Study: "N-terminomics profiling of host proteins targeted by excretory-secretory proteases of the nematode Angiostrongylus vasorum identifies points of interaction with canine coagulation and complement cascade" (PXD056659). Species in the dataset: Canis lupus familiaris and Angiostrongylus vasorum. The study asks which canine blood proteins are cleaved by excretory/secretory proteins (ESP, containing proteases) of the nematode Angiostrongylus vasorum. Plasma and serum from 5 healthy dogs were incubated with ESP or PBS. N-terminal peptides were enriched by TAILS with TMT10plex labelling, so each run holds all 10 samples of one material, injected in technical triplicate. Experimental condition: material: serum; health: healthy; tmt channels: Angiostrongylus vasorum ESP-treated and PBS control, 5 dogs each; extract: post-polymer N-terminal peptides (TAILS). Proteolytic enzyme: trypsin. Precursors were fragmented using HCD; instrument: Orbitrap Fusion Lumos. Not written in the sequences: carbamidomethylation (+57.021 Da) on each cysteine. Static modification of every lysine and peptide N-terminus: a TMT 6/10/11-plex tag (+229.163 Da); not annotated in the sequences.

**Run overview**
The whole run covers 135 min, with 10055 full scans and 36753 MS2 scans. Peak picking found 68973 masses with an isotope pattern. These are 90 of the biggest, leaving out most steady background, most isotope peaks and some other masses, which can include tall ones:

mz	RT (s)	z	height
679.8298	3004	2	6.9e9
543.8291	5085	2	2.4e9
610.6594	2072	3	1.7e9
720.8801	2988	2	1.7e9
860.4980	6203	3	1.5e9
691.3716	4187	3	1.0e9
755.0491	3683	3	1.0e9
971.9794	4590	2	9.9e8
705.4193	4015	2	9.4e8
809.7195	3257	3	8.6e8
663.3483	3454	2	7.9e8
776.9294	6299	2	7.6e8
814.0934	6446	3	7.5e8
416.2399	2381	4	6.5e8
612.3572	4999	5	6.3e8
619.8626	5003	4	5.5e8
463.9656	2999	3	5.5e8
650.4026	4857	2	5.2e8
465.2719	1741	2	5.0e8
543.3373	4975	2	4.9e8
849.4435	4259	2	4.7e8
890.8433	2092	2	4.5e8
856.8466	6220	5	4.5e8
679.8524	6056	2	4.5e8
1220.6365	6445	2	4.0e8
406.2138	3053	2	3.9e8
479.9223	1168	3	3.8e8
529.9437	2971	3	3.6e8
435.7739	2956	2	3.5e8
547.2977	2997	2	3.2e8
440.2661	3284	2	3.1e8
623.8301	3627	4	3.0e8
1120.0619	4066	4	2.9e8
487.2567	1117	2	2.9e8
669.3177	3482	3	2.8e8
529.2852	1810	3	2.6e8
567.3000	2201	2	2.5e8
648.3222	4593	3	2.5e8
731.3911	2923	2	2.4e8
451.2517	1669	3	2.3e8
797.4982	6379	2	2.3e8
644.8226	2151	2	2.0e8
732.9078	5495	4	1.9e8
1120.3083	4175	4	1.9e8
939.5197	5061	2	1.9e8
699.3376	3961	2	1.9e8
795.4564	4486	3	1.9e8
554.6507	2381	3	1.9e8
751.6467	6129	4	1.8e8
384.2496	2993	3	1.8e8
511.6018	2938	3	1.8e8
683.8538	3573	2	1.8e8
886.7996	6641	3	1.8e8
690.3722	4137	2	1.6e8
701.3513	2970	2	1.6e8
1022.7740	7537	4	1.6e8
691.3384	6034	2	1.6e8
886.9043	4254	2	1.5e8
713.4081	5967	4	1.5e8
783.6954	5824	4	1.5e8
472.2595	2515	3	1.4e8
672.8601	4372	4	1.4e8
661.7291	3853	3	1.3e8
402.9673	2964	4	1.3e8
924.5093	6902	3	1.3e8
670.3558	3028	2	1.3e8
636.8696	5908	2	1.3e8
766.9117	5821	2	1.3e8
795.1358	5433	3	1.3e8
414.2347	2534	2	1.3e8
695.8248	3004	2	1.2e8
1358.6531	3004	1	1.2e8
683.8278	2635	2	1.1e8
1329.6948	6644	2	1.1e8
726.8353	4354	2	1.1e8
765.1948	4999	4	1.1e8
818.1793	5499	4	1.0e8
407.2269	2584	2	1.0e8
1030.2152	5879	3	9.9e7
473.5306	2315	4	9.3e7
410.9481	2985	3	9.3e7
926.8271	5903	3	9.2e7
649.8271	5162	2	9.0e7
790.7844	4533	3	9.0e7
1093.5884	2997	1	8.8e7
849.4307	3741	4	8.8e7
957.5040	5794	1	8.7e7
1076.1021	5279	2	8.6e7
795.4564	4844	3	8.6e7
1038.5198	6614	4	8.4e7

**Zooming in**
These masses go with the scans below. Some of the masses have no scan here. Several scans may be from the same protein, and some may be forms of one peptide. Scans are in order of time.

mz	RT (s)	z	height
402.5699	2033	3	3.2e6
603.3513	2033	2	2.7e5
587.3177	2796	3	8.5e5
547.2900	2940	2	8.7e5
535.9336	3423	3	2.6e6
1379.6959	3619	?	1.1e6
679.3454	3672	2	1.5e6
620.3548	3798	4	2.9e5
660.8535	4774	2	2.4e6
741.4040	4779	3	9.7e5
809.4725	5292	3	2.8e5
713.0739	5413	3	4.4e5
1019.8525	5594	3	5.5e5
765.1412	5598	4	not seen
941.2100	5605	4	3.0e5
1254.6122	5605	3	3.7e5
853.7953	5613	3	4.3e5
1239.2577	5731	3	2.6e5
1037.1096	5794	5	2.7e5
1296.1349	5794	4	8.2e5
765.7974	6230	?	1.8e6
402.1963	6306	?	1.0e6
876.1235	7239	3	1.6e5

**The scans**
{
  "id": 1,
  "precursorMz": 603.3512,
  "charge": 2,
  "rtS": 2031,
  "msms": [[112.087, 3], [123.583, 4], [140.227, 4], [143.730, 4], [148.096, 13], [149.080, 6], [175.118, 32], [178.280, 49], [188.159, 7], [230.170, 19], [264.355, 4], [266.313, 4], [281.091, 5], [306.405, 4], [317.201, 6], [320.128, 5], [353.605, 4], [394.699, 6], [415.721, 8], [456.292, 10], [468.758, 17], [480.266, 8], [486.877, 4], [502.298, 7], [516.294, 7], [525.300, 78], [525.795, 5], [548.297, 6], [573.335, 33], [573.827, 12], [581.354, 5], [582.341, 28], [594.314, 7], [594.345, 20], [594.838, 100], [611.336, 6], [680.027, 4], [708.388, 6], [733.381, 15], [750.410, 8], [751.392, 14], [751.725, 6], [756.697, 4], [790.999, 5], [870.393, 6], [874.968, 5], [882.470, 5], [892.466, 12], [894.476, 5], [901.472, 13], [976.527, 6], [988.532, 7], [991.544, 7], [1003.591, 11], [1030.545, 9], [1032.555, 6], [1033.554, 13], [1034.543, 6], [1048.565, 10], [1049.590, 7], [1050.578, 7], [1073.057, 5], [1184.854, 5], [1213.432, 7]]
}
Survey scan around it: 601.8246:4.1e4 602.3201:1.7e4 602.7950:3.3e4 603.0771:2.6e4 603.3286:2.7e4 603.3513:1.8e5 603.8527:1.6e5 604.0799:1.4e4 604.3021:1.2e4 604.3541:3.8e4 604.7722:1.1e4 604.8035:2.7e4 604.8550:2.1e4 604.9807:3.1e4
Ions assigned: 112.087 -> R-NH3 immonium | 175.118 -> y1 | 230.170 -> whole tag | 317.201 -> b1 | 415.721 -> b5-NH3 2+ | 456.292 -> y4 | 480.266 -> b2 | 516.294 -> b7 2+ | 594.314 -> b3 | 594.345 -> precursor-H2O 2+ | 594.838 -> precursor-NH3 2+ | 733.381 -> b4-NH3 | 750.410 -> b4 | 901.472 -> b6-NH3
Putative peptide: SYNRPALR (confidence 0.95)
Source protein: Coagulation factor V (F5, A0A8C0PAQ0, Canis lupus)

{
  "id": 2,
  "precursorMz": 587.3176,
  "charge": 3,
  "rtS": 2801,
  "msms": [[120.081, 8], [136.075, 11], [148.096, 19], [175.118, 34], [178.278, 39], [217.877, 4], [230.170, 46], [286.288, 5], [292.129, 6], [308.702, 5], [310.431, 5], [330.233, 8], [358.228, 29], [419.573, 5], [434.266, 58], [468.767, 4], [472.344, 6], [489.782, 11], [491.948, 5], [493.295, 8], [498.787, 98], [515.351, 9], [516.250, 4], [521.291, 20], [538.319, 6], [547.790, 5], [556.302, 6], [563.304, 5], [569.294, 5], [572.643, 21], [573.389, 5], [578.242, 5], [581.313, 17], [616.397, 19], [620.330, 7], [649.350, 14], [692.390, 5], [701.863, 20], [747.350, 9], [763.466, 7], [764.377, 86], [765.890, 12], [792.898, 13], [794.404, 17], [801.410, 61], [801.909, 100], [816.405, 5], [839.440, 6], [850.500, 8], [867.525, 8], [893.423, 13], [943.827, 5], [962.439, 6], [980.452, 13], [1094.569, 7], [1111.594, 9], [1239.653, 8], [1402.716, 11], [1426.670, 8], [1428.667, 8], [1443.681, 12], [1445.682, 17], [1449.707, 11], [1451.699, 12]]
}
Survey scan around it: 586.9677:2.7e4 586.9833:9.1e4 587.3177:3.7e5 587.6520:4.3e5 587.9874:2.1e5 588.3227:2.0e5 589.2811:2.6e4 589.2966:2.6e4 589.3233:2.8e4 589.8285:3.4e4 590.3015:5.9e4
Ions assigned: 120.081 -> F immonium | 136.075 -> Y immonium | 175.118 -> y1 | 230.170 -> whole tag | 292.129 -> internal-YQ | 308.702 -> y3-NH3 2+ | 330.233 -> a1 | 358.228 -> b1 | 434.266 -> y5 2+ | 489.782 -> y6-H2O 2+ | 493.295 -> a2 | 498.787 -> y6 2+ | 515.351 -> y2-NH3 | 521.291 -> b2 | 547.790 -> y7-NH3 2+ | 556.302 -> y7 2+ | 581.313 -> precursor-H2O 3+ | 616.397 -> y3-NH3 | 620.330 -> y8 2+ | 649.350 -> b3 | 701.863 -> y9 2+ | 747.350 -> b4-NH3 | 763.466 -> y4-NH3 | 764.377 -> b4 | 850.500 -> y5-NH3 | 867.525 -> y5 | 893.423 -> b5 | 962.439 -> b6-H2O | 980.452 -> b6 | 1094.569 -> y7-NH3 | 1111.594 -> y7 | 1239.653 -> y8 | 1402.716 -> y9
Putative peptide: QYQDESFTKR (confidence 0.99)
Source protein: Coagulation factor V (F5, A0A8C0PAQ0, Canis lupus)

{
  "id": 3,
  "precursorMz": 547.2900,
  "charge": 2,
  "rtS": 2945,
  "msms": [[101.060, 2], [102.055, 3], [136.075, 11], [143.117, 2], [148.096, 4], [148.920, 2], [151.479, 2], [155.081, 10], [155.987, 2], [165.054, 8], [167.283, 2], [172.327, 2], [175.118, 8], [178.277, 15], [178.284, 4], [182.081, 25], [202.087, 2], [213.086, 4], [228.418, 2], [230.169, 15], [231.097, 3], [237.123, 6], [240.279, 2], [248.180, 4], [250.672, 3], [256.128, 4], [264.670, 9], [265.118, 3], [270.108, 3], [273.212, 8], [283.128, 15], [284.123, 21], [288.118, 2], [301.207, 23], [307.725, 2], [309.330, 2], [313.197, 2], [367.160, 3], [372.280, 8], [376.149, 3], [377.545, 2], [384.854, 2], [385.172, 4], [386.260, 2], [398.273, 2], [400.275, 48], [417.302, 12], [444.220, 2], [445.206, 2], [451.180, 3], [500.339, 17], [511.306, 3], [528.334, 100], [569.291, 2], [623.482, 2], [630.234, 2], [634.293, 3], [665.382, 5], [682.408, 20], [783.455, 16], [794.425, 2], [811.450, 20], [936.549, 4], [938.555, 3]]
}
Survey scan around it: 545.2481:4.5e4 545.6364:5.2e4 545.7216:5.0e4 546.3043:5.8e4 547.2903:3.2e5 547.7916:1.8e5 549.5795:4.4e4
Ions assigned: 102.055 -> E immonium | 136.075 -> Y immonium | 155.081 -> internal-PG | 182.081 -> y1 | 213.086 -> internal-ET-H2O | 230.169 -> whole tag | 231.097 -> internal-ET | 265.118 -> y2-H2O | 270.108 -> internal-GET-H2O | 273.212 -> a1 | 283.128 -> y2 | 284.123 -> internal-PGE | 288.118 -> internal-GET | 301.207 -> b1 | 372.280 -> a2 | 385.172 -> internal-PGET | 400.275 -> b2 | 451.180 -> y4-H2O | 500.339 -> a3 | 511.306 -> b3-NH3 | 528.334 -> b3 | 665.382 -> b5-NH3 | 682.408 -> b5 | 783.455 -> a6 | 794.425 -> b6-NH3 | 811.450 -> b6
Putative peptide: AVQPGETY (confidence 0.99)
Source protein: Coagulation factor V (F5, A0A8C0PAQ0, Canis lupus)

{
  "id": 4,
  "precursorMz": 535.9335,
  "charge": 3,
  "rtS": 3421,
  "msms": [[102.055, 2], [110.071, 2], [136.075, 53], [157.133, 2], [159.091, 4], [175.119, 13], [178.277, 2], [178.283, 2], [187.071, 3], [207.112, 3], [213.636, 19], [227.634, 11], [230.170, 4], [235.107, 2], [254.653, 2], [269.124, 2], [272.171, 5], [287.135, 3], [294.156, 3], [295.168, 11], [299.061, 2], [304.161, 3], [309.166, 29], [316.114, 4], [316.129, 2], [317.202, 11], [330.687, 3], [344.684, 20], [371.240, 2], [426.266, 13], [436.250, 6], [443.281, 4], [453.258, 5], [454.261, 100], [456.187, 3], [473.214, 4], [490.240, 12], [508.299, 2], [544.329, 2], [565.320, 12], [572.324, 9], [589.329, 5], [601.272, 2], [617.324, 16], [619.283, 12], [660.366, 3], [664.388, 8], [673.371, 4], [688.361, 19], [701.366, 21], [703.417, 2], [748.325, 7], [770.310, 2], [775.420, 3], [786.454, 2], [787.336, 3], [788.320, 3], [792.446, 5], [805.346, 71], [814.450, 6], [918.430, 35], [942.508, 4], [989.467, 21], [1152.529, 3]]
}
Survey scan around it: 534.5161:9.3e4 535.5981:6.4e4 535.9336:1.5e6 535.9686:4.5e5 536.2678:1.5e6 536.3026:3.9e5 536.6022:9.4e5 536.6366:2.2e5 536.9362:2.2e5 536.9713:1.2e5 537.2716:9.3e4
Ions assigned: 102.055 -> E immonium | 110.071 -> H immonium | 136.075 -> Y immonium | 159.091 -> W immonium | 175.119 -> y1 | 187.071 -> internal-GE | 207.112 -> internal-YA-CO | 227.634 -> b2 2+ | 230.170 -> whole tag | 235.107 -> internal-YA | 287.135 -> y2-NH3 | 304.161 -> y2 | 309.166 -> b3 2+ | 316.114 -> internal-GEE | 316.129 -> internal-EW | 317.202 -> b1 | 344.684 -> b4 2+ | 426.266 -> a2 | 436.250 -> b2-H2O | 454.261 -> b2 | 473.214 -> y3-NH3 | 490.240 -> y3 | 589.329 -> a3 | 601.272 -> y4-H2O | 617.324 -> b3 | 619.283 -> y4 | 660.366 -> a4 | 688.361 -> b4 | 748.325 -> y5 | 787.336 -> y6-H2O | 788.320 -> y6-NH3 | 805.346 -> y6 | 918.430 -> y7 | 989.467 -> y8 | 1152.529 -> y9
Putative peptide: SHYAIGEEWER (confidence 0.99)
Source protein: Isoform 1 of Fibronectin (FN1, Q28275-1, Canis lupus) (or a close relative)

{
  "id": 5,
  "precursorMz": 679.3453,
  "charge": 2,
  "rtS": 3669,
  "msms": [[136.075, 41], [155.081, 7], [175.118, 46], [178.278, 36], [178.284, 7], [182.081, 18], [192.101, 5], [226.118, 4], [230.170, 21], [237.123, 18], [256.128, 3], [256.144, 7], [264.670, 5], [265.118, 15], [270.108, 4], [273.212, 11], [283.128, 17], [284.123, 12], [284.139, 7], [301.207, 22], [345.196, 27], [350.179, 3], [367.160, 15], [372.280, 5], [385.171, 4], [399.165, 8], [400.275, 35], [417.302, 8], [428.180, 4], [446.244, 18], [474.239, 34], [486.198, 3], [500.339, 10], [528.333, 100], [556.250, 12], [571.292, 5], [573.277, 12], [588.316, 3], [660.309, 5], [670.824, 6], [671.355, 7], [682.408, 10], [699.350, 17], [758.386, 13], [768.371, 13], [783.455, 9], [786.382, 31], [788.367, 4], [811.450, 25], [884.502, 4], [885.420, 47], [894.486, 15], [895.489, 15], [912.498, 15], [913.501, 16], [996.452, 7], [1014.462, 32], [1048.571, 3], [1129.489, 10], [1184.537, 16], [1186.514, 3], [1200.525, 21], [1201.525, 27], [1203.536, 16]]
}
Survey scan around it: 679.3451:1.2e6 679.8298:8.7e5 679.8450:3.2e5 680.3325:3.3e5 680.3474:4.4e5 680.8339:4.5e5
Compared with scan 3, this peptide measures about 264.11 Da heavier. The peaks in common include that scan's b1, b2, b3, b5, b6, y1 and y2.
Ions assigned: 136.075 -> Y immonium | 182.081 -> y1 | 230.170 -> whole tag | 265.118 -> y2-H2O | 273.212 -> a1 | 283.128 -> y2 | 284.123 -> internal-PGE | 301.207 -> b1 | 372.280 -> a2 | 385.171 -> internal-PGET | 400.275 -> b2 | 428.180 -> y3-H2O | 500.339 -> a3 | 528.333 -> b3 | 682.408 -> b5 | 783.455 -> a6 | 811.450 -> b6 | 884.502 -> a7 | 894.486 -> b7-H2O | 895.489 -> b7-H2O isotope | 912.498 -> b7 | 913.501 -> b7 isotope
Putative peptide: AVQPGETYTY (confidence 0.99)
Source protein: Coagulation factor V (F5, A0A8C0PAQ0, Canis lupus)

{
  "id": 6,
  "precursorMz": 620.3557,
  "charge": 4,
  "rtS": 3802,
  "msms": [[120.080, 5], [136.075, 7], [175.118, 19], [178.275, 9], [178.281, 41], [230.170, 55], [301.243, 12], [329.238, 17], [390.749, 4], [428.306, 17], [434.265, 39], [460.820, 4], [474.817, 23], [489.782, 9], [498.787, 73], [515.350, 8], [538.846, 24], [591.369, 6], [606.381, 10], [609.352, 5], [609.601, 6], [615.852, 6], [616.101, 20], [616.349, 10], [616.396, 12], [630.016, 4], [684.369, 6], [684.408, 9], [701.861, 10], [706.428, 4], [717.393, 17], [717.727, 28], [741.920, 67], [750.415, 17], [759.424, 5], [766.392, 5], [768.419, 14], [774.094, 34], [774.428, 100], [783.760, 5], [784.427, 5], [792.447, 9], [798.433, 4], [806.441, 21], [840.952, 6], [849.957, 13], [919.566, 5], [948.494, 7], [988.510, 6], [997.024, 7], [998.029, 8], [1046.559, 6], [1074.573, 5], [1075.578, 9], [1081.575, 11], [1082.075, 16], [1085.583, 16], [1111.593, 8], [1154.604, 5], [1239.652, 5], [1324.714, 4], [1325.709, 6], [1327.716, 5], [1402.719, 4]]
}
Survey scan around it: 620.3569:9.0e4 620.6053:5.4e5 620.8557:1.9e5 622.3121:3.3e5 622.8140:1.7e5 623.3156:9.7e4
Compared with scan 2, the neutral mass is about 718.46 Da heavier. Recurring here: that scan's y1, y5 2+, y6 2+, y7, y8, y9 and y9 2+.
Ions assigned: 120.080 -> F immonium | 136.075 -> Y immonium | 175.118 -> y1 | 230.170 -> whole tag | 301.243 -> a1 | 329.238 -> b1 | 390.749 -> y4 2+ | 428.306 -> b2 | 434.265 -> y5 2+ | 474.817 -> b4 2+ | 489.782 -> y6-H2O 2+ | 498.787 -> y6 2+ | 515.350 -> y2-NH3 | 538.846 -> b5 2+ | 591.369 -> b3 | 606.381 -> internal-FTK | 615.852 -> precursor-H2O 4+ | 616.101 -> precursor-NH3 4+ | 616.349 -> precursor-NH3 4+ isotope | 616.396 -> y3-NH3 | 630.016 -> y11 3+ | 684.369 -> y12 3+ | 684.408 -> b7 2+ | 701.861 -> y9 2+ | 717.393 -> y13 3+ | 717.727 -> y13 3+ isotope | 741.920 -> b8 2+ | 806.441 -> b9 2+ | 840.952 -> b10-H2O 2+ | 849.957 -> b10 2+ | 1075.578 -> y13 2+ | 1111.593 -> y7 | 1239.652 -> y8 | 1402.719 -> y9
Putative peptide: VVYKQYQDESFTKR (confidence 0.99)
Source protein: Coagulation factor V (F5, A0A8C0PAQ0, Canis lupus)

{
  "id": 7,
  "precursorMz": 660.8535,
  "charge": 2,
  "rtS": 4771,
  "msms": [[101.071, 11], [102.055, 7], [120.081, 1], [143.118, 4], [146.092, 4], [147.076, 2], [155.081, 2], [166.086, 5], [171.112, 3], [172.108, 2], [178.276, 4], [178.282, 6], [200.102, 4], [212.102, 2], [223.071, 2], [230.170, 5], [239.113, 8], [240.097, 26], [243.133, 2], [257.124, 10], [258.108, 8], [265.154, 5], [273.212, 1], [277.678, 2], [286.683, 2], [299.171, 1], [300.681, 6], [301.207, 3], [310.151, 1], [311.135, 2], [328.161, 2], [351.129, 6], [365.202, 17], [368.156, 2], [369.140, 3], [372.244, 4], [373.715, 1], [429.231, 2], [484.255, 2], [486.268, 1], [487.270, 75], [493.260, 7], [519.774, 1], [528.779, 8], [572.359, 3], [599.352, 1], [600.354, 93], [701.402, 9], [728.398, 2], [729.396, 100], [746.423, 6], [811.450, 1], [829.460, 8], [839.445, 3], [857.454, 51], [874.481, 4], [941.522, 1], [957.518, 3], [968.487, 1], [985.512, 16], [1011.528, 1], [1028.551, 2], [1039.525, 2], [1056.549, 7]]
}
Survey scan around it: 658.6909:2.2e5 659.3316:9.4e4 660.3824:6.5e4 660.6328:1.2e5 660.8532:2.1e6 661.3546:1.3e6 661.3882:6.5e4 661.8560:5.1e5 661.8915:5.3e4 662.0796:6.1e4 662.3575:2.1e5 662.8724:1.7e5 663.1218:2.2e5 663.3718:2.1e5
Ions assigned: 101.071 -> Q immonium | 102.055 -> E immonium | 120.081 -> F immonium | 143.118 -> internal-AV-CO | 166.086 -> y1 | 171.112 -> internal-AV | 172.108 -> internal-QA-CO | 200.102 -> internal-QA | 230.170 -> whole tag | 240.097 -> internal-EQ-H2O | 243.133 -> internal-IE | 257.124 -> internal-QQ | 258.108 -> internal-EQ | 265.154 -> y2 | 273.212 -> a1 | 299.171 -> internal-QAV | 301.207 -> b1 | 328.161 -> internal-QQA | 372.244 -> b2 | 487.270 -> b3 | 572.359 -> a4 | 600.354 -> b4 | 701.402 -> a5 | 729.396 -> b5 | 829.460 -> a6 | 839.445 -> b6-H2O | 857.454 -> b6 | 957.518 -> a7 | 968.487 -> b7-NH3 | 985.512 -> b7 | 1028.551 -> a8 | 1039.525 -> b8-NH3 | 1056.549 -> b8
Putative peptide: AADIEQQAVF (confidence 0.99)
Source protein: Coagulation factor V (F5, A0A8C0PAQ0, Canis lupus)

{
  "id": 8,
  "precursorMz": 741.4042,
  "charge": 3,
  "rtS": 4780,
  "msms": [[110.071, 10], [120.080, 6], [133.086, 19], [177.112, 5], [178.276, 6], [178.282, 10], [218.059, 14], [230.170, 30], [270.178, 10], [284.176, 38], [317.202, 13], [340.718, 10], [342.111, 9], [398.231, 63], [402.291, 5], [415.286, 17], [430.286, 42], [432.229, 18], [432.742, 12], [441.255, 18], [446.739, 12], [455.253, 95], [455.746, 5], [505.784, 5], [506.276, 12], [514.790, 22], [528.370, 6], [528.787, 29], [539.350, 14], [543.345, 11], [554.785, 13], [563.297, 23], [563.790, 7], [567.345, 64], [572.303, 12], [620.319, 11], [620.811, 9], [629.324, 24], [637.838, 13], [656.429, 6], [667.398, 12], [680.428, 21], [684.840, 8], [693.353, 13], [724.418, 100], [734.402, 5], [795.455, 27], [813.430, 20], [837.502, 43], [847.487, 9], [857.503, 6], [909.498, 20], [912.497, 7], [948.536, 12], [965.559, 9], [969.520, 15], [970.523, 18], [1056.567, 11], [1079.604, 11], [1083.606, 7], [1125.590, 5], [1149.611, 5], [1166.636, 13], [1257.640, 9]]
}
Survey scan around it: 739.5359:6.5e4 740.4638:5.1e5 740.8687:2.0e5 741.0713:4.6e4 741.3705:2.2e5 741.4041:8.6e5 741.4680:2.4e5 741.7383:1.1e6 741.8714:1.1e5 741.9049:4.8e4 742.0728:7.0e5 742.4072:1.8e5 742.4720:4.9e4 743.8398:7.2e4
Ions assigned: 110.071 -> H immonium | 120.080 -> F immonium | 230.170 -> whole tag | 284.176 -> b3 2+ | 317.202 -> b1 | 340.718 -> b4 2+ | 398.231 -> b5 2+ | 402.291 -> a2 | 415.286 -> internal-GK | 430.286 -> b2 | 446.739 -> b6-NH3 2+ | 455.253 -> b6 2+ | 528.370 -> internal-IGK | 528.787 -> b7 2+ | 539.350 -> a3 | 543.345 -> internal-GKQ | 563.297 -> b8-H2O 2+ | 563.790 -> b8-NH3 2+ | 567.345 -> b3 | 572.303 -> b8 2+ | 620.319 -> b9-H2O 2+ | 620.811 -> b9-NH3 2+ | 629.324 -> b9 2+ | 656.429 -> internal-QIGK | 667.398 -> y3 | 680.428 -> b4 | 684.840 -> b10-NH3 2+ | 693.353 -> b10 2+ | 724.418 -> y4 | 795.455 -> b5 | 837.502 -> y5 | 909.498 -> b6 | 948.536 -> y6-NH3 | 965.559 -> y6 | 1056.567 -> b7 | 1079.604 -> y7 | 1125.590 -> b8-H2O | 1149.611 -> y8-NH3 | 1166.636 -> y8 | 1257.640 -> b9
Putative peptide: SLHLDNFSNQIGKQY (confidence 0.99)
Source protein: Coagulation factor V (F5, A0A8C0PAQ0, Canis lupus)

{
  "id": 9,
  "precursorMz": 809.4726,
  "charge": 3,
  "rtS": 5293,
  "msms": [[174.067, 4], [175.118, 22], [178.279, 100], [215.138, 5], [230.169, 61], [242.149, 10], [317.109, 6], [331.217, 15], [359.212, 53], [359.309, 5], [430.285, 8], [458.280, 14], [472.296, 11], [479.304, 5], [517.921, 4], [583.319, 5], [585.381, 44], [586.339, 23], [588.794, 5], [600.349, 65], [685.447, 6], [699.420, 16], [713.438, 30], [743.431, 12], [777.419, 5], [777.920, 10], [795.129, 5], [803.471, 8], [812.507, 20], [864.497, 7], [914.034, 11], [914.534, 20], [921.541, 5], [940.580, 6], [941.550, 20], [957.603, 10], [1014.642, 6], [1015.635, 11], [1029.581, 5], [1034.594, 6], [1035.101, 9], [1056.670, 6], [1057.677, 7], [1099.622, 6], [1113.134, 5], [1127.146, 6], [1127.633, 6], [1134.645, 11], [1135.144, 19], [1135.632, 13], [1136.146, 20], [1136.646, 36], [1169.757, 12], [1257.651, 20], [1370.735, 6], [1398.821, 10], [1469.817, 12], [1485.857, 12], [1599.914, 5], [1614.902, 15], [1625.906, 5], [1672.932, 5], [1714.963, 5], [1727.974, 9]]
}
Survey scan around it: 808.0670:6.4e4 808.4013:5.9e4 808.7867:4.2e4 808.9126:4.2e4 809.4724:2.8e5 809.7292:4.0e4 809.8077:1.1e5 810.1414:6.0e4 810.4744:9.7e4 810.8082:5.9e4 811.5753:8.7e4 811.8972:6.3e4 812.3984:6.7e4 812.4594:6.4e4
Ions assigned: 175.118 -> y1 | 230.169 -> whole tag | 331.217 -> a1 | 359.212 -> b1 | 430.285 -> a2 | 458.280 -> b2 | 472.296 -> y7 2+ | 586.339 -> b3 | 685.447 -> internal-DLVK | 699.420 -> b4 | 803.471 -> precursor-H2O 3+ | 864.497 -> y15 2+ | 1034.594 -> y18 2+ | 1035.101 -> y18 2+ isotope | 1099.622 -> b8 | 1398.821 -> y12 | 1727.974 -> y15
Putative peptide: EVQLVETAGDLVKPGGSLR (confidence 0.40)

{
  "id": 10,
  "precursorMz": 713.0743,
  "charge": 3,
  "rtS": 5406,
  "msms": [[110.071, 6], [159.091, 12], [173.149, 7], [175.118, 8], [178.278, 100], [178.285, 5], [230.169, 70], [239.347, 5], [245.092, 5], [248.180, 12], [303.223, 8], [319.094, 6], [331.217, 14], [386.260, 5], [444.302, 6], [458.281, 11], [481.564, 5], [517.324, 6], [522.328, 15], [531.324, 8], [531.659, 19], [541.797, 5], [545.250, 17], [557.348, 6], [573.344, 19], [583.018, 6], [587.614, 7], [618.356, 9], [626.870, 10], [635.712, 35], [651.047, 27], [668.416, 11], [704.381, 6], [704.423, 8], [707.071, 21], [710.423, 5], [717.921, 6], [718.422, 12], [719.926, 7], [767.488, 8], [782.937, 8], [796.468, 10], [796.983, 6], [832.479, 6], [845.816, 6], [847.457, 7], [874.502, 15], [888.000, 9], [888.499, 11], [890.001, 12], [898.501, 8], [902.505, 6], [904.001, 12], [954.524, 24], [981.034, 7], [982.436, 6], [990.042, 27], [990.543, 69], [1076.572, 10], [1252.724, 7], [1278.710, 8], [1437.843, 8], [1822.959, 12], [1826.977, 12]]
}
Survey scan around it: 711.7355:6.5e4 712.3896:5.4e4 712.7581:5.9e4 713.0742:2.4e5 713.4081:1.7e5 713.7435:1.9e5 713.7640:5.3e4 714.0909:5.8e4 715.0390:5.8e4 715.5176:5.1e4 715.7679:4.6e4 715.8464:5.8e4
Ions assigned: 159.091 -> W immonium | 230.169 -> whole tag | 303.223 -> a1 | 331.217 -> b1 | 444.302 -> b2 | 531.324 -> b5 2+ | 545.250 -> y4 | 573.344 -> b3 | 618.356 -> b7 2+ | 704.381 -> b4 | 707.071 -> precursor-H2O 3+ | 782.937 -> y9 2+ | 796.983 -> b8 2+ | 847.457 -> y10 2+ | 902.505 -> y5 | 904.001 -> y11 2+ | 1076.572 -> y7
Putative peptide: TLEMKSSKPGWW (confidence 0.99)
Source protein: Coagulation factor V (F5, A0A8C0PAQ0, Canis lupus)

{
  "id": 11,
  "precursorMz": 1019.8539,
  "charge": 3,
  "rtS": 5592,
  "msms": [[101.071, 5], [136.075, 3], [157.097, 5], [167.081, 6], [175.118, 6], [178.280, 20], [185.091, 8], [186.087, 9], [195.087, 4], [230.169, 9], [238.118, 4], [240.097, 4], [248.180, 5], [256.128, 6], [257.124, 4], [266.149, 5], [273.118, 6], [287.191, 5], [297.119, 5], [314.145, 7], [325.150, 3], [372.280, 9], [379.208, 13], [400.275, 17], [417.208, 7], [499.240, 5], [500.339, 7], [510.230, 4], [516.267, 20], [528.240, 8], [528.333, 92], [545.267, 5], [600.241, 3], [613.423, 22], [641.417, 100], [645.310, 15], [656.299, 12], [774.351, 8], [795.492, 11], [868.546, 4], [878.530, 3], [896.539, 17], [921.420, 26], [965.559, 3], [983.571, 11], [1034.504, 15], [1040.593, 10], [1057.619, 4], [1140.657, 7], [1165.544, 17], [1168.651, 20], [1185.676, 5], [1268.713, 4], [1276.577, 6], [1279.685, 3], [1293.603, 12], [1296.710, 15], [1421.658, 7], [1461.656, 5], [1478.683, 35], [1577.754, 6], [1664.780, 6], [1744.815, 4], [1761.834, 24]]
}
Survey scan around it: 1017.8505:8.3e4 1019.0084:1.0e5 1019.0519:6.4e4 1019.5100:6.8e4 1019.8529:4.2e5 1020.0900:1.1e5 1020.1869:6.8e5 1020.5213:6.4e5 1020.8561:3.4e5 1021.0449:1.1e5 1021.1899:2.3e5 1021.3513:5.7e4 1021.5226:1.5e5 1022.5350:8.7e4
Ions assigned: 101.071 -> Q immonium | 157.097 -> internal-VG | 167.081 -> internal-PS-H2O | 175.118 -> y1 | 185.091 -> internal-PS | 186.087 -> internal-GQ | 195.087 -> internal-HG | 230.169 -> whole tag | 238.118 -> internal-PGT-H2O | 256.128 -> internal-PGT | 257.124 -> internal-QQ | 273.118 -> internal-SGQ | 287.191 -> b1 | 314.145 -> internal-GQQ | 372.280 -> a2 | 379.208 -> y3 | 400.275 -> b2 | 499.240 -> y4-NH3 | 500.339 -> a3 | 516.267 -> y4 | 528.240 -> internal-PGTSGQ | 528.333 -> b3 | 613.423 -> a4 | 641.417 -> b4 | 645.310 -> y5 | 774.351 -> y6 | 795.492 -> b6 | 868.546 -> a7 | 878.530 -> b7-H2O | 896.539 -> b7 | 921.420 -> y7 | 965.559 -> b8-H2O | 983.571 -> b8 | 1034.504 -> y8 | 1040.593 -> b9 | 1140.657 -> a10 | 1165.544 -> y9 | 1168.651 -> b10 | 1268.713 -> a11 | 1276.577 -> y10-NH3 | 1279.685 -> b11-NH3 | 1293.603 -> y10 | 1296.710 -> b11 | 1421.658 -> y11 | 1461.656 -> y12-NH3 | 1478.683 -> y12 | 1577.754 -> y13 | 1664.780 -> y14 | 1744.815 -> y15-NH3 | 1761.834 -> y15
Putative peptide: GIQLPGTSGQQPSVGQQMIFEEHGFR (confidence 0.99)
Source protein: Isoform 1 of Fibronectin (FN1, Q28275-1, Canis lupus) (or a close relative)

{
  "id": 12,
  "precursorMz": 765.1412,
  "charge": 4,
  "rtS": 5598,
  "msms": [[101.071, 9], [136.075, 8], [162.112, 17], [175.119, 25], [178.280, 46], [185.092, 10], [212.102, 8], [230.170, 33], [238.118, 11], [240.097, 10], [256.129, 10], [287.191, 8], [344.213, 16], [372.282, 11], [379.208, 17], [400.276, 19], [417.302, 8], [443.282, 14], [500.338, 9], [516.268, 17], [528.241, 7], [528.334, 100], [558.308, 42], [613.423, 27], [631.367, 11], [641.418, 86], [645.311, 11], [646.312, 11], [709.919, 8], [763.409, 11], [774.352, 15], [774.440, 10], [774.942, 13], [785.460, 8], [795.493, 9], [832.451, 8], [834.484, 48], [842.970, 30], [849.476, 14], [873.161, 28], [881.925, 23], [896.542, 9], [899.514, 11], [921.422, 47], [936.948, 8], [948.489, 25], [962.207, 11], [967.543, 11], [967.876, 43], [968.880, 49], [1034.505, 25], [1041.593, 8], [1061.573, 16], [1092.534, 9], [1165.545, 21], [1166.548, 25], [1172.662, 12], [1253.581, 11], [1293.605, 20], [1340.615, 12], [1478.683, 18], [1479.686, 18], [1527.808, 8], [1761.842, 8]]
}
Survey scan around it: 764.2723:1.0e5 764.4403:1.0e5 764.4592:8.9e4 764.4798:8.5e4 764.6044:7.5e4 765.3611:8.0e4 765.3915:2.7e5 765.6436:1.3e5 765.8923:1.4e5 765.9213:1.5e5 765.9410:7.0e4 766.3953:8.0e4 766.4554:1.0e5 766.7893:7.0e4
The same neutral mass as scan 11, in a different charge state and at about the same time. Shared peaks include that scan's y5, y6, y7, y8, y9, y10, y12 and y15.
Ions assigned: 101.071 -> Q immonium | 175.119 -> y1 | 230.170 -> whole tag | 238.118 -> internal-PGT-H2O | 256.129 -> internal-PGT | 287.191 -> b1 | 372.282 -> a2 | 379.208 -> y3 | 400.276 -> b2 | 500.338 -> a3 | 516.268 -> y4 | 528.241 -> internal-PGTSGQ | 528.334 -> b3 | 613.423 -> a4 | 641.418 -> b4 | 645.311 -> y5 | 774.352 -> y6 | 795.493 -> b6 | 896.542 -> b7 | 921.422 -> y7 | 1034.505 -> y8 | 1165.545 -> y9 | 1166.548 -> y9 isotope | 1293.605 -> y10 | 1478.683 -> y12 | 1479.686 -> y12 isotope | 1761.842 -> y15
Putative peptide: GIQLPGTSGQQPSVGQQMIFEEHGFR (confidence 0.99)
Source protein: Isoform 1 of Fibronectin (FN1, Q28275-1, Canis lupus) (or a close relative)

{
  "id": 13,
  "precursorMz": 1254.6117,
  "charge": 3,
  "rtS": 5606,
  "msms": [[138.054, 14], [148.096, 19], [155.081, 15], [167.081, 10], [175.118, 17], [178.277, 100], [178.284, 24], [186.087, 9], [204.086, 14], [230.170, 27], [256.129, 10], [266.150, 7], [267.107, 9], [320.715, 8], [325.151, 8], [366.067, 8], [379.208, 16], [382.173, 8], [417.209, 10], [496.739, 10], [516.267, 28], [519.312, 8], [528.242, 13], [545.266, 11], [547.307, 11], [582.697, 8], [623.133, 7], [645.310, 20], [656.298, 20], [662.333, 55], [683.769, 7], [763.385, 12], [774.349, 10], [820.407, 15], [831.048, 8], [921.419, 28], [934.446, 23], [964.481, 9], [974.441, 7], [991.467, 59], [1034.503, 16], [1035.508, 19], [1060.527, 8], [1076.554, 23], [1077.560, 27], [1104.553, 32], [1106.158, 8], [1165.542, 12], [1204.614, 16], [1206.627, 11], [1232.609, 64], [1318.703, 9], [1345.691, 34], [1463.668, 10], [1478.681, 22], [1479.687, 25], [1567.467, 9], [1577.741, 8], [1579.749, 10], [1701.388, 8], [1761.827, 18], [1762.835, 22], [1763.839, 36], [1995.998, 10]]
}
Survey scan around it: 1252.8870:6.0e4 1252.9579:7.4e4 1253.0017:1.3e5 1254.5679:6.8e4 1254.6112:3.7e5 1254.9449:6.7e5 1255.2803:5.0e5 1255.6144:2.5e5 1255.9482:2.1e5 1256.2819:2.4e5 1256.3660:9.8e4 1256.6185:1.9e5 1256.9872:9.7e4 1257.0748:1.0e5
Relative to scan 11, this peptide measures about 704.27 Da heavier. Recurring here: that scan's y5, y6, y7, y8, y9, y12, y13 and y15. Moved by the same mass: that scan's b1 to 991.467 (b8 here), b2 to 1104.553 (b9 here), b3 to 1232.609 (b10 here), b4 to 1345.691 (b11 here).
Ions assigned: 155.081 -> internal-PG | 175.118 -> y1 | 186.087 -> internal-GQ | 230.170 -> whole tag | 256.129 -> internal-PGT | 267.107 -> internal-EH | 379.208 -> y3 | 516.267 -> y4 | 519.312 -> a3 | 528.242 -> internal-PGTSGQ | 547.307 -> b3 | 645.310 -> y5 | 662.333 -> b4 | 763.385 -> b5 | 774.349 -> y6 | 820.407 -> b6 | 921.419 -> y7 | 934.446 -> b7 | 974.441 -> b8-NH3 | 991.467 -> b8 | 1034.503 -> y8 | 1035.508 -> y8 isotope | 1076.554 -> a9 | 1077.560 -> a9 isotope | 1104.553 -> b9 | 1165.542 -> y9 | 1204.614 -> a10 | 1232.609 -> b10 | 1345.691 -> b11 | 1478.681 -> y12 | 1479.687 -> y12 isotope | 1577.741 -> y13 | 1761.827 -> y15 | 1762.835 -> y15 isotope | 1763.839 -> y15 2nd isotope
Putative peptide: PGYDTGNGIQLPGTSGQQPSVGQQMIFEEHGFR (confidence 0.99)
Source protein: Isoform 1 of Fibronectin (FN1, Q28275-1, Canis lupus) (or a close relative)

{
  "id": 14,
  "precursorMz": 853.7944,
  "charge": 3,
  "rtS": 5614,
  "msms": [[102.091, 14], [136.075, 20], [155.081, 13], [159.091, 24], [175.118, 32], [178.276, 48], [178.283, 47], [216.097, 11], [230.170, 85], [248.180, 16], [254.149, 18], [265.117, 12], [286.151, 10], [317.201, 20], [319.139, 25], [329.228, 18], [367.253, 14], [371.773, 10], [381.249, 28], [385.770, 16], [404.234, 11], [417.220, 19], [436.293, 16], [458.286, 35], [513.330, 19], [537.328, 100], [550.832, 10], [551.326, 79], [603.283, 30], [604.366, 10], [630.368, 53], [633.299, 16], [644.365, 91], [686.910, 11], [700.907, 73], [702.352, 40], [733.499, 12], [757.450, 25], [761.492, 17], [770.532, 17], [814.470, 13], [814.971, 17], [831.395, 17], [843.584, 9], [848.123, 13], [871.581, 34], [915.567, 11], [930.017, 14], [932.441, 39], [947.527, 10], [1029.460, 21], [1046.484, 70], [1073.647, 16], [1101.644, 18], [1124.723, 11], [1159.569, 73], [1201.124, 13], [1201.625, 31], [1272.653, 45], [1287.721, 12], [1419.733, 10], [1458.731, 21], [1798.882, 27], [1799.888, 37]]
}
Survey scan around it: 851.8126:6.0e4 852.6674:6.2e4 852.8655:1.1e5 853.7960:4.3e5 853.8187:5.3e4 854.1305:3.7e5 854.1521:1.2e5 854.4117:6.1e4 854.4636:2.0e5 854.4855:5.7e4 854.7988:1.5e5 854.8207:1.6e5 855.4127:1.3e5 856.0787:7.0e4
Ions assigned: 155.081 -> internal-PG | 159.091 -> W immonium | 175.118 -> y1 | 216.097 -> internal-NT | 230.170 -> whole tag | 286.151 -> y2-NH3 | 317.201 -> b1 | 381.249 -> b3 2+ | 404.234 -> b2 | 417.220 -> y3 | 458.286 -> b5 2+ | 551.326 -> b6 2+ | 603.283 -> y5 | 644.365 -> b7 2+ | 700.907 -> b8 2+ | 702.352 -> y6 | 733.499 -> a3 | 757.450 -> b9 2+ | 761.492 -> b3 | 814.470 -> b10 2+ | 814.971 -> b10 2+ isotope | 831.395 -> y7 | 848.123 -> precursor-NH3 3+ | 915.567 -> b5 | 932.441 -> y8 | 1029.460 -> y9-NH3 | 1046.484 -> y9 | 1073.647 -> a6 | 1101.644 -> b6 | 1159.569 -> y10 | 1272.653 -> y11 | 1287.721 -> b7 | 1458.731 -> y12 | 1798.882 -> y15 | 1799.888 -> y15 isotope
Putative peptide: SSKPGWWLLNTEVGENQR (confidence 0.99)
Source protein: Coagulation factor V (F5, A0A8C0PAQ0, Canis lupus)

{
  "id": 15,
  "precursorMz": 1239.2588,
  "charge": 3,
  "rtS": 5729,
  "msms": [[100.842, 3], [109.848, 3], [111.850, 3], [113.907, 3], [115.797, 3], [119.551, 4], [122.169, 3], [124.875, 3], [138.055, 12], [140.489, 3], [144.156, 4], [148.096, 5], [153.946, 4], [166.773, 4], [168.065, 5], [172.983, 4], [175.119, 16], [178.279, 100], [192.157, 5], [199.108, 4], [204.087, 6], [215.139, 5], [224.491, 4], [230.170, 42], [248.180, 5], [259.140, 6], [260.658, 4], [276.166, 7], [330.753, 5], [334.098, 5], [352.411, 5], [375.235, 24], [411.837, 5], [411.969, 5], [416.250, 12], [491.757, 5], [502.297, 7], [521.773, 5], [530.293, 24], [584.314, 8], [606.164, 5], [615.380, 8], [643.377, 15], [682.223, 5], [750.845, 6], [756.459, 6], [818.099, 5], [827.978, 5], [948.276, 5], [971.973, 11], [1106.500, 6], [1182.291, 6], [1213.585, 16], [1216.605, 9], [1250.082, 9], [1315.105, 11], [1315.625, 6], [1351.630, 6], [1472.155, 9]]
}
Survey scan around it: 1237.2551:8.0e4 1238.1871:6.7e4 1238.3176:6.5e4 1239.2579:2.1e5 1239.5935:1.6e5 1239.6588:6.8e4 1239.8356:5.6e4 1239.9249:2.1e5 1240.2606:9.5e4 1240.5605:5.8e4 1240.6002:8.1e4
Ions assigned: 175.119 -> y1 | 230.170 -> whole tag | 259.140 -> y2-NH3 | 276.166 -> y2 | 375.235 -> y3 | 416.250 -> b1 | 502.297 -> a2 | 530.293 -> b2 | 615.380 -> a3 | 643.377 -> b3 | 756.459 -> b4 | 971.973 -> y16 2+ | 1213.585 -> y10 | 1216.605 -> b8 | 1250.082 -> y21 2+
Putative peptide: WNILESDEPTENDAQCLTRPYYSNVDVTR selected as M+1 (confidence 0.90)
Source protein: Coagulation factor V (F5, A0A8C0PAQ0, Canis lupus)

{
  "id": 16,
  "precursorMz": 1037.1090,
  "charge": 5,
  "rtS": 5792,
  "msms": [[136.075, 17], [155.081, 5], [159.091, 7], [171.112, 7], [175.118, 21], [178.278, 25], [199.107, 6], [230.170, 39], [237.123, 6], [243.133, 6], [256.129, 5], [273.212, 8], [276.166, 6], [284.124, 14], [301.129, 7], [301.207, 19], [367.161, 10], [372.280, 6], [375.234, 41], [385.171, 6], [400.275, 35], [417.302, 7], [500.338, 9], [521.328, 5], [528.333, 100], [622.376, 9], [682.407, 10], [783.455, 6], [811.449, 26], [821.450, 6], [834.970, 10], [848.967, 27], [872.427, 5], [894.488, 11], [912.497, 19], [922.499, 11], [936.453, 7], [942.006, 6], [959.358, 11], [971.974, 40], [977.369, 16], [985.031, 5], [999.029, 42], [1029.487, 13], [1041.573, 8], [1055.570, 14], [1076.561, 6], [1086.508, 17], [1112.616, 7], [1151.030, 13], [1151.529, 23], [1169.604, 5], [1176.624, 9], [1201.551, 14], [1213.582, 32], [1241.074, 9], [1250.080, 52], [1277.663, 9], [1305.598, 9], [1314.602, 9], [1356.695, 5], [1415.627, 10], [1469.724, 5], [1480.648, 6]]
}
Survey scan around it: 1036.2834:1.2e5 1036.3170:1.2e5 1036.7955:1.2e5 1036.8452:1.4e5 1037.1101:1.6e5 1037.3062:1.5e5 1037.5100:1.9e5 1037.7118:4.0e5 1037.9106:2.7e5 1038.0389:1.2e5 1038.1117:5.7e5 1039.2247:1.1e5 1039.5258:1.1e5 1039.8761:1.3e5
Against scan 5, the neutral mass is about 3823.83 Da heavier. Shared peaks include that scan's b1, b2, b3, b5, b6 and b7.
Ions assigned: 136.075 -> Y immonium | 155.081 -> internal-PG | 159.091 -> W immonium | 171.112 -> internal-PT-CO | 175.118 -> y1 | 199.107 -> internal-PT | 230.170 -> whole tag | 237.123 -> y4-NH3 2+ | 243.133 -> internal-LE | 273.212 -> a1 | 276.166 -> y2 | 284.124 -> internal-PGE | 301.129 -> internal-WN | 301.207 -> b1 | 372.280 -> a2 | 375.234 -> y3 | 385.171 -> internal-PGET | 400.275 -> b2 | 500.338 -> a3 | 521.328 -> internal-YK | 528.333 -> b3 | 622.376 -> internal-TYK | 682.407 -> b5 | 783.455 -> a6 | 811.449 -> b6 | 821.450 -> internal-YKWN | 848.967 -> b11 2+ | 872.427 -> y14 2+ | 894.488 -> b7-H2O | 912.497 -> b7 | 936.453 -> y15 2+ | 942.006 -> b12 2+ | 971.974 -> y16 2+ | 999.029 -> b13 2+ | 1029.487 -> y17 2+ | 1055.570 -> b14 2+ | 1086.508 -> y18 2+ | 1151.030 -> y19 2+ | 1151.529 -> y19 2+ isotope | 1201.551 -> y20 2+ | 1213.582 -> y10 | 1241.074 -> y21-H2O 2+ | 1250.080 -> y21 2+ | 1277.663 -> b18 2+ | 1305.598 -> y22-H2O 2+ | 1314.602 -> y22 2+ | 1415.627 -> y24 2+
Putative peptide: AVQPGETYTYKWNILESDEPTENDAQCLTRPYYSNVDVTR (confidence 0.99)
Source protein: Coagulation factor V (F5, A0A8C0PAQ0, Canis lupus)

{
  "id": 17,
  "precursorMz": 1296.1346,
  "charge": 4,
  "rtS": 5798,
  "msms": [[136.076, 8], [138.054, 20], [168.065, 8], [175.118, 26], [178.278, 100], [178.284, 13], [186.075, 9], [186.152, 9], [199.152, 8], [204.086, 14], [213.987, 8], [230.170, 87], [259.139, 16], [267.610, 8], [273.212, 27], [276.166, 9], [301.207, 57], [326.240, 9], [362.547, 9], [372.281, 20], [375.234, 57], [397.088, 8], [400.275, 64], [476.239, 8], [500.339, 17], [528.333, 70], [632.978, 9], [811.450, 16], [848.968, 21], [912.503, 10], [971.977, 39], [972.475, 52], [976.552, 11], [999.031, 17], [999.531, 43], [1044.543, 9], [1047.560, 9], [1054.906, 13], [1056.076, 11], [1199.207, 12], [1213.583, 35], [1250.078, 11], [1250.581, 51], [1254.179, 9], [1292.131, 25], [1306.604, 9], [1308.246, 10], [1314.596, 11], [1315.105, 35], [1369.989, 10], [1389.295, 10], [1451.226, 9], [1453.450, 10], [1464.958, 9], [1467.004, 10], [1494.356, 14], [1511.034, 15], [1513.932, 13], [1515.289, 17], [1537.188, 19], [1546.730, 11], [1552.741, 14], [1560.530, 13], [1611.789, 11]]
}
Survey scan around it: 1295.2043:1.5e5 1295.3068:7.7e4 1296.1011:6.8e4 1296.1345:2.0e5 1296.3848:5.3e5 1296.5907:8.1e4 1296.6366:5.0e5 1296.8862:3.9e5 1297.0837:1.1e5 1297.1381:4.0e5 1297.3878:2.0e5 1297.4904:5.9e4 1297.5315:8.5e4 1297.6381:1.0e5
The same neutral mass as scan 16, in a different charge state and at about the same time. Recurring here: that scan's b13 2+, y1, y2, y3, y10, y16 2+, y21 2+ and y22 2+.
Ions assigned: 136.076 -> Y immonium | 175.118 -> y1 | 230.170 -> whole tag | 259.139 -> y2-NH3 | 273.212 -> a1 | 276.166 -> y2 | 301.207 -> b1 | 372.281 -> a2 | 375.234 -> y3 | 400.275 -> b2 | 500.339 -> a3 | 528.333 -> b3 | 811.450 -> b6 | 848.968 -> b11 2+ | 912.503 -> b7 | 971.977 -> y16 2+ | 972.475 -> y16 2+ isotope | 999.031 -> b13 2+ | 1213.583 -> y10 | 1250.078 -> y21 2+ | 1314.596 -> y22 2+ | 1611.789 -> b24-NH3 2+
Putative peptide: AVQPGETYTYKWNILESDEPTENDAQCLTRPYYSNVDVTR (confidence 0.90)
Source protein: Coagulation factor V (F5, A0A8C0PAQ0, Canis lupus)

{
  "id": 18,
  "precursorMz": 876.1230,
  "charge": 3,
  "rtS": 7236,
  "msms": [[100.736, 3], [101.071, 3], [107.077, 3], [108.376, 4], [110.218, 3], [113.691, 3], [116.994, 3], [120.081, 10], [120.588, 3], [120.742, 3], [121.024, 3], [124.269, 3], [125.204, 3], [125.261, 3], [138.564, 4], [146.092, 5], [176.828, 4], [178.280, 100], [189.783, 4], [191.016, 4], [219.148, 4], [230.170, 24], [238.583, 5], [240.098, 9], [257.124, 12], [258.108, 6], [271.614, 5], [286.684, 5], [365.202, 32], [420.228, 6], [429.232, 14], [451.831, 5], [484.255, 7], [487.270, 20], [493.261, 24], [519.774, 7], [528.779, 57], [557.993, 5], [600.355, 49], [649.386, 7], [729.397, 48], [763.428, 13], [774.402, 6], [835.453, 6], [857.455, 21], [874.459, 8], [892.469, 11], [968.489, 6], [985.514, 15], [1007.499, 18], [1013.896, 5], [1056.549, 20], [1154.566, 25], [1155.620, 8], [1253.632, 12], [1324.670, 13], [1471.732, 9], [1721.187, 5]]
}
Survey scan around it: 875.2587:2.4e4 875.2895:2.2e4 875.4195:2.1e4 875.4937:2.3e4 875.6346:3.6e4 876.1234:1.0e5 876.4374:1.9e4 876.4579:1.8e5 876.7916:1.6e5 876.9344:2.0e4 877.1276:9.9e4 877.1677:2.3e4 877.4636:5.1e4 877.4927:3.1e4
Relative to scan 7, the neutral mass is about 1305.65 Da heavier. The peaks in common include that scan's b3, b4, b5, b6, b7 and b8. Moved by the same mass: that scan's y1 to 1471.732 (y10 here).
Ions assigned: 101.071 -> Q immonium | 120.081 -> F immonium | 230.170 -> whole tag | 240.098 -> internal-EQ-H2O | 257.124 -> internal-QQ | 258.108 -> internal-EQ | 487.270 -> b3 | 600.355 -> b4 | 649.386 -> y3 | 729.397 -> b5 | 763.428 -> y4 | 857.455 -> b6 | 874.459 -> y5-H2O | 892.469 -> y5 | 968.489 -> b7-NH3 | 985.514 -> b7 | 1007.499 -> y6 | 1056.549 -> b8 | 1154.566 -> y7 | 1155.620 -> b9 | 1253.632 -> y8 | 1324.670 -> y9 | 1471.732 -> y10
Putative peptide: AADIEQQAVFAVFDENKSW (confidence 0.99)
Source protein: Coagulation factor V (F5, A0A8C0PAQ0, Canis lupus)

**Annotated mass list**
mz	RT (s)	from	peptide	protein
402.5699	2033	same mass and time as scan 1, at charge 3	SYNRPALR	Coagulation factor V (A0A8C0PAQ0)
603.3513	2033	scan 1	SYNRPALR	Coagulation factor V (A0A8C0PAQ0)
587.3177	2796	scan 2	QYQDESFTKR	Coagulation factor V (A0A8C0PAQ0)
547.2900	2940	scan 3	AVQPGETY	Coagulation factor V (A0A8C0PAQ0)
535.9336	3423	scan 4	SHYAIGEEWER	FN1 (or a close relative)
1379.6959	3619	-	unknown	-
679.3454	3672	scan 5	AVQPGETYTY	Coagulation factor V (A0A8C0PAQ0)
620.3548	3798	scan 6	VVYKQYQDESFTKR	Coagulation factor V (A0A8C0PAQ0)
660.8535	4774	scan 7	AADIEQQAVF	Coagulation factor V (A0A8C0PAQ0)
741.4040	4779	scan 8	SLHLDNFSNQIGKQY	Coagulation factor V (A0A8C0PAQ0)
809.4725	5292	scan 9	EVQLVETAGDLVKPGGSLR (only a guess)	-
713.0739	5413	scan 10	TLEMKSSKPGWW	Coagulation factor V (A0A8C0PAQ0)
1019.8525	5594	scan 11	GIQLPGTSGQQPSVGQQMIFEEHGFR	FN1 (or a close relative)
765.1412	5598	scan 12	GIQLPGTSGQQPSVGQQMIFEEHGFR	FN1 (or a close relative)
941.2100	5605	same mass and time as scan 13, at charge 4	PGYDTGNGIQLPGTSGQQPSVGQQMIFEEHGFR	FN1 (or a close relative)
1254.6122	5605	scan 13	PGYDTGNGIQLPGTSGQQPSVGQQMIFEEHGFR	FN1 (or a close relative)
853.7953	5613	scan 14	SSKPGWWLLNTEVGENQR	Coagulation factor V (A0A8C0PAQ0)
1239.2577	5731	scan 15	WNILESDEPTENDAQCLTRPYYSNVDVTR selected as M+1	Coagulation factor V (A0A8C0PAQ0)
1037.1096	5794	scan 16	AVQPGETYTYKWNILESDEPTENDAQCLTRPYYSNVDVTR	Coagulation factor V (A0A8C0PAQ0)
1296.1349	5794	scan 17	AVQPGETYTYKWNILESDEPTENDAQCLTRPYYSNVDVTR	Coagulation factor V (A0A8C0PAQ0)
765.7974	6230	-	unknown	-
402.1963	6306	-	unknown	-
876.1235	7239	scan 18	AADIEQQAVFAVFDENKSW	Coagulation factor V (A0A8C0PAQ0)

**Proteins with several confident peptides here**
- Scans 1, 2, 3, 5, 6, 7, 8, 10, 14, 15, 16, 17 and 18: 12 peptides of Coagulation factor V (F5, A0A8C0PAQ0, Canis lupus). These scans cover residues 377-391, 394-407, 473-512, 538-556, 2004-2026 and 2181-2188 of its 2357 residues.
- Scans 4, 11, 12 and 13: 3 peptides of Isoform 1 of Fibronectin (FN1, Q28275-1, Canis lupus). These scans cover residues 1975-2007 and 2162-2172 of its 2334 residues. Each could also come from a close relative.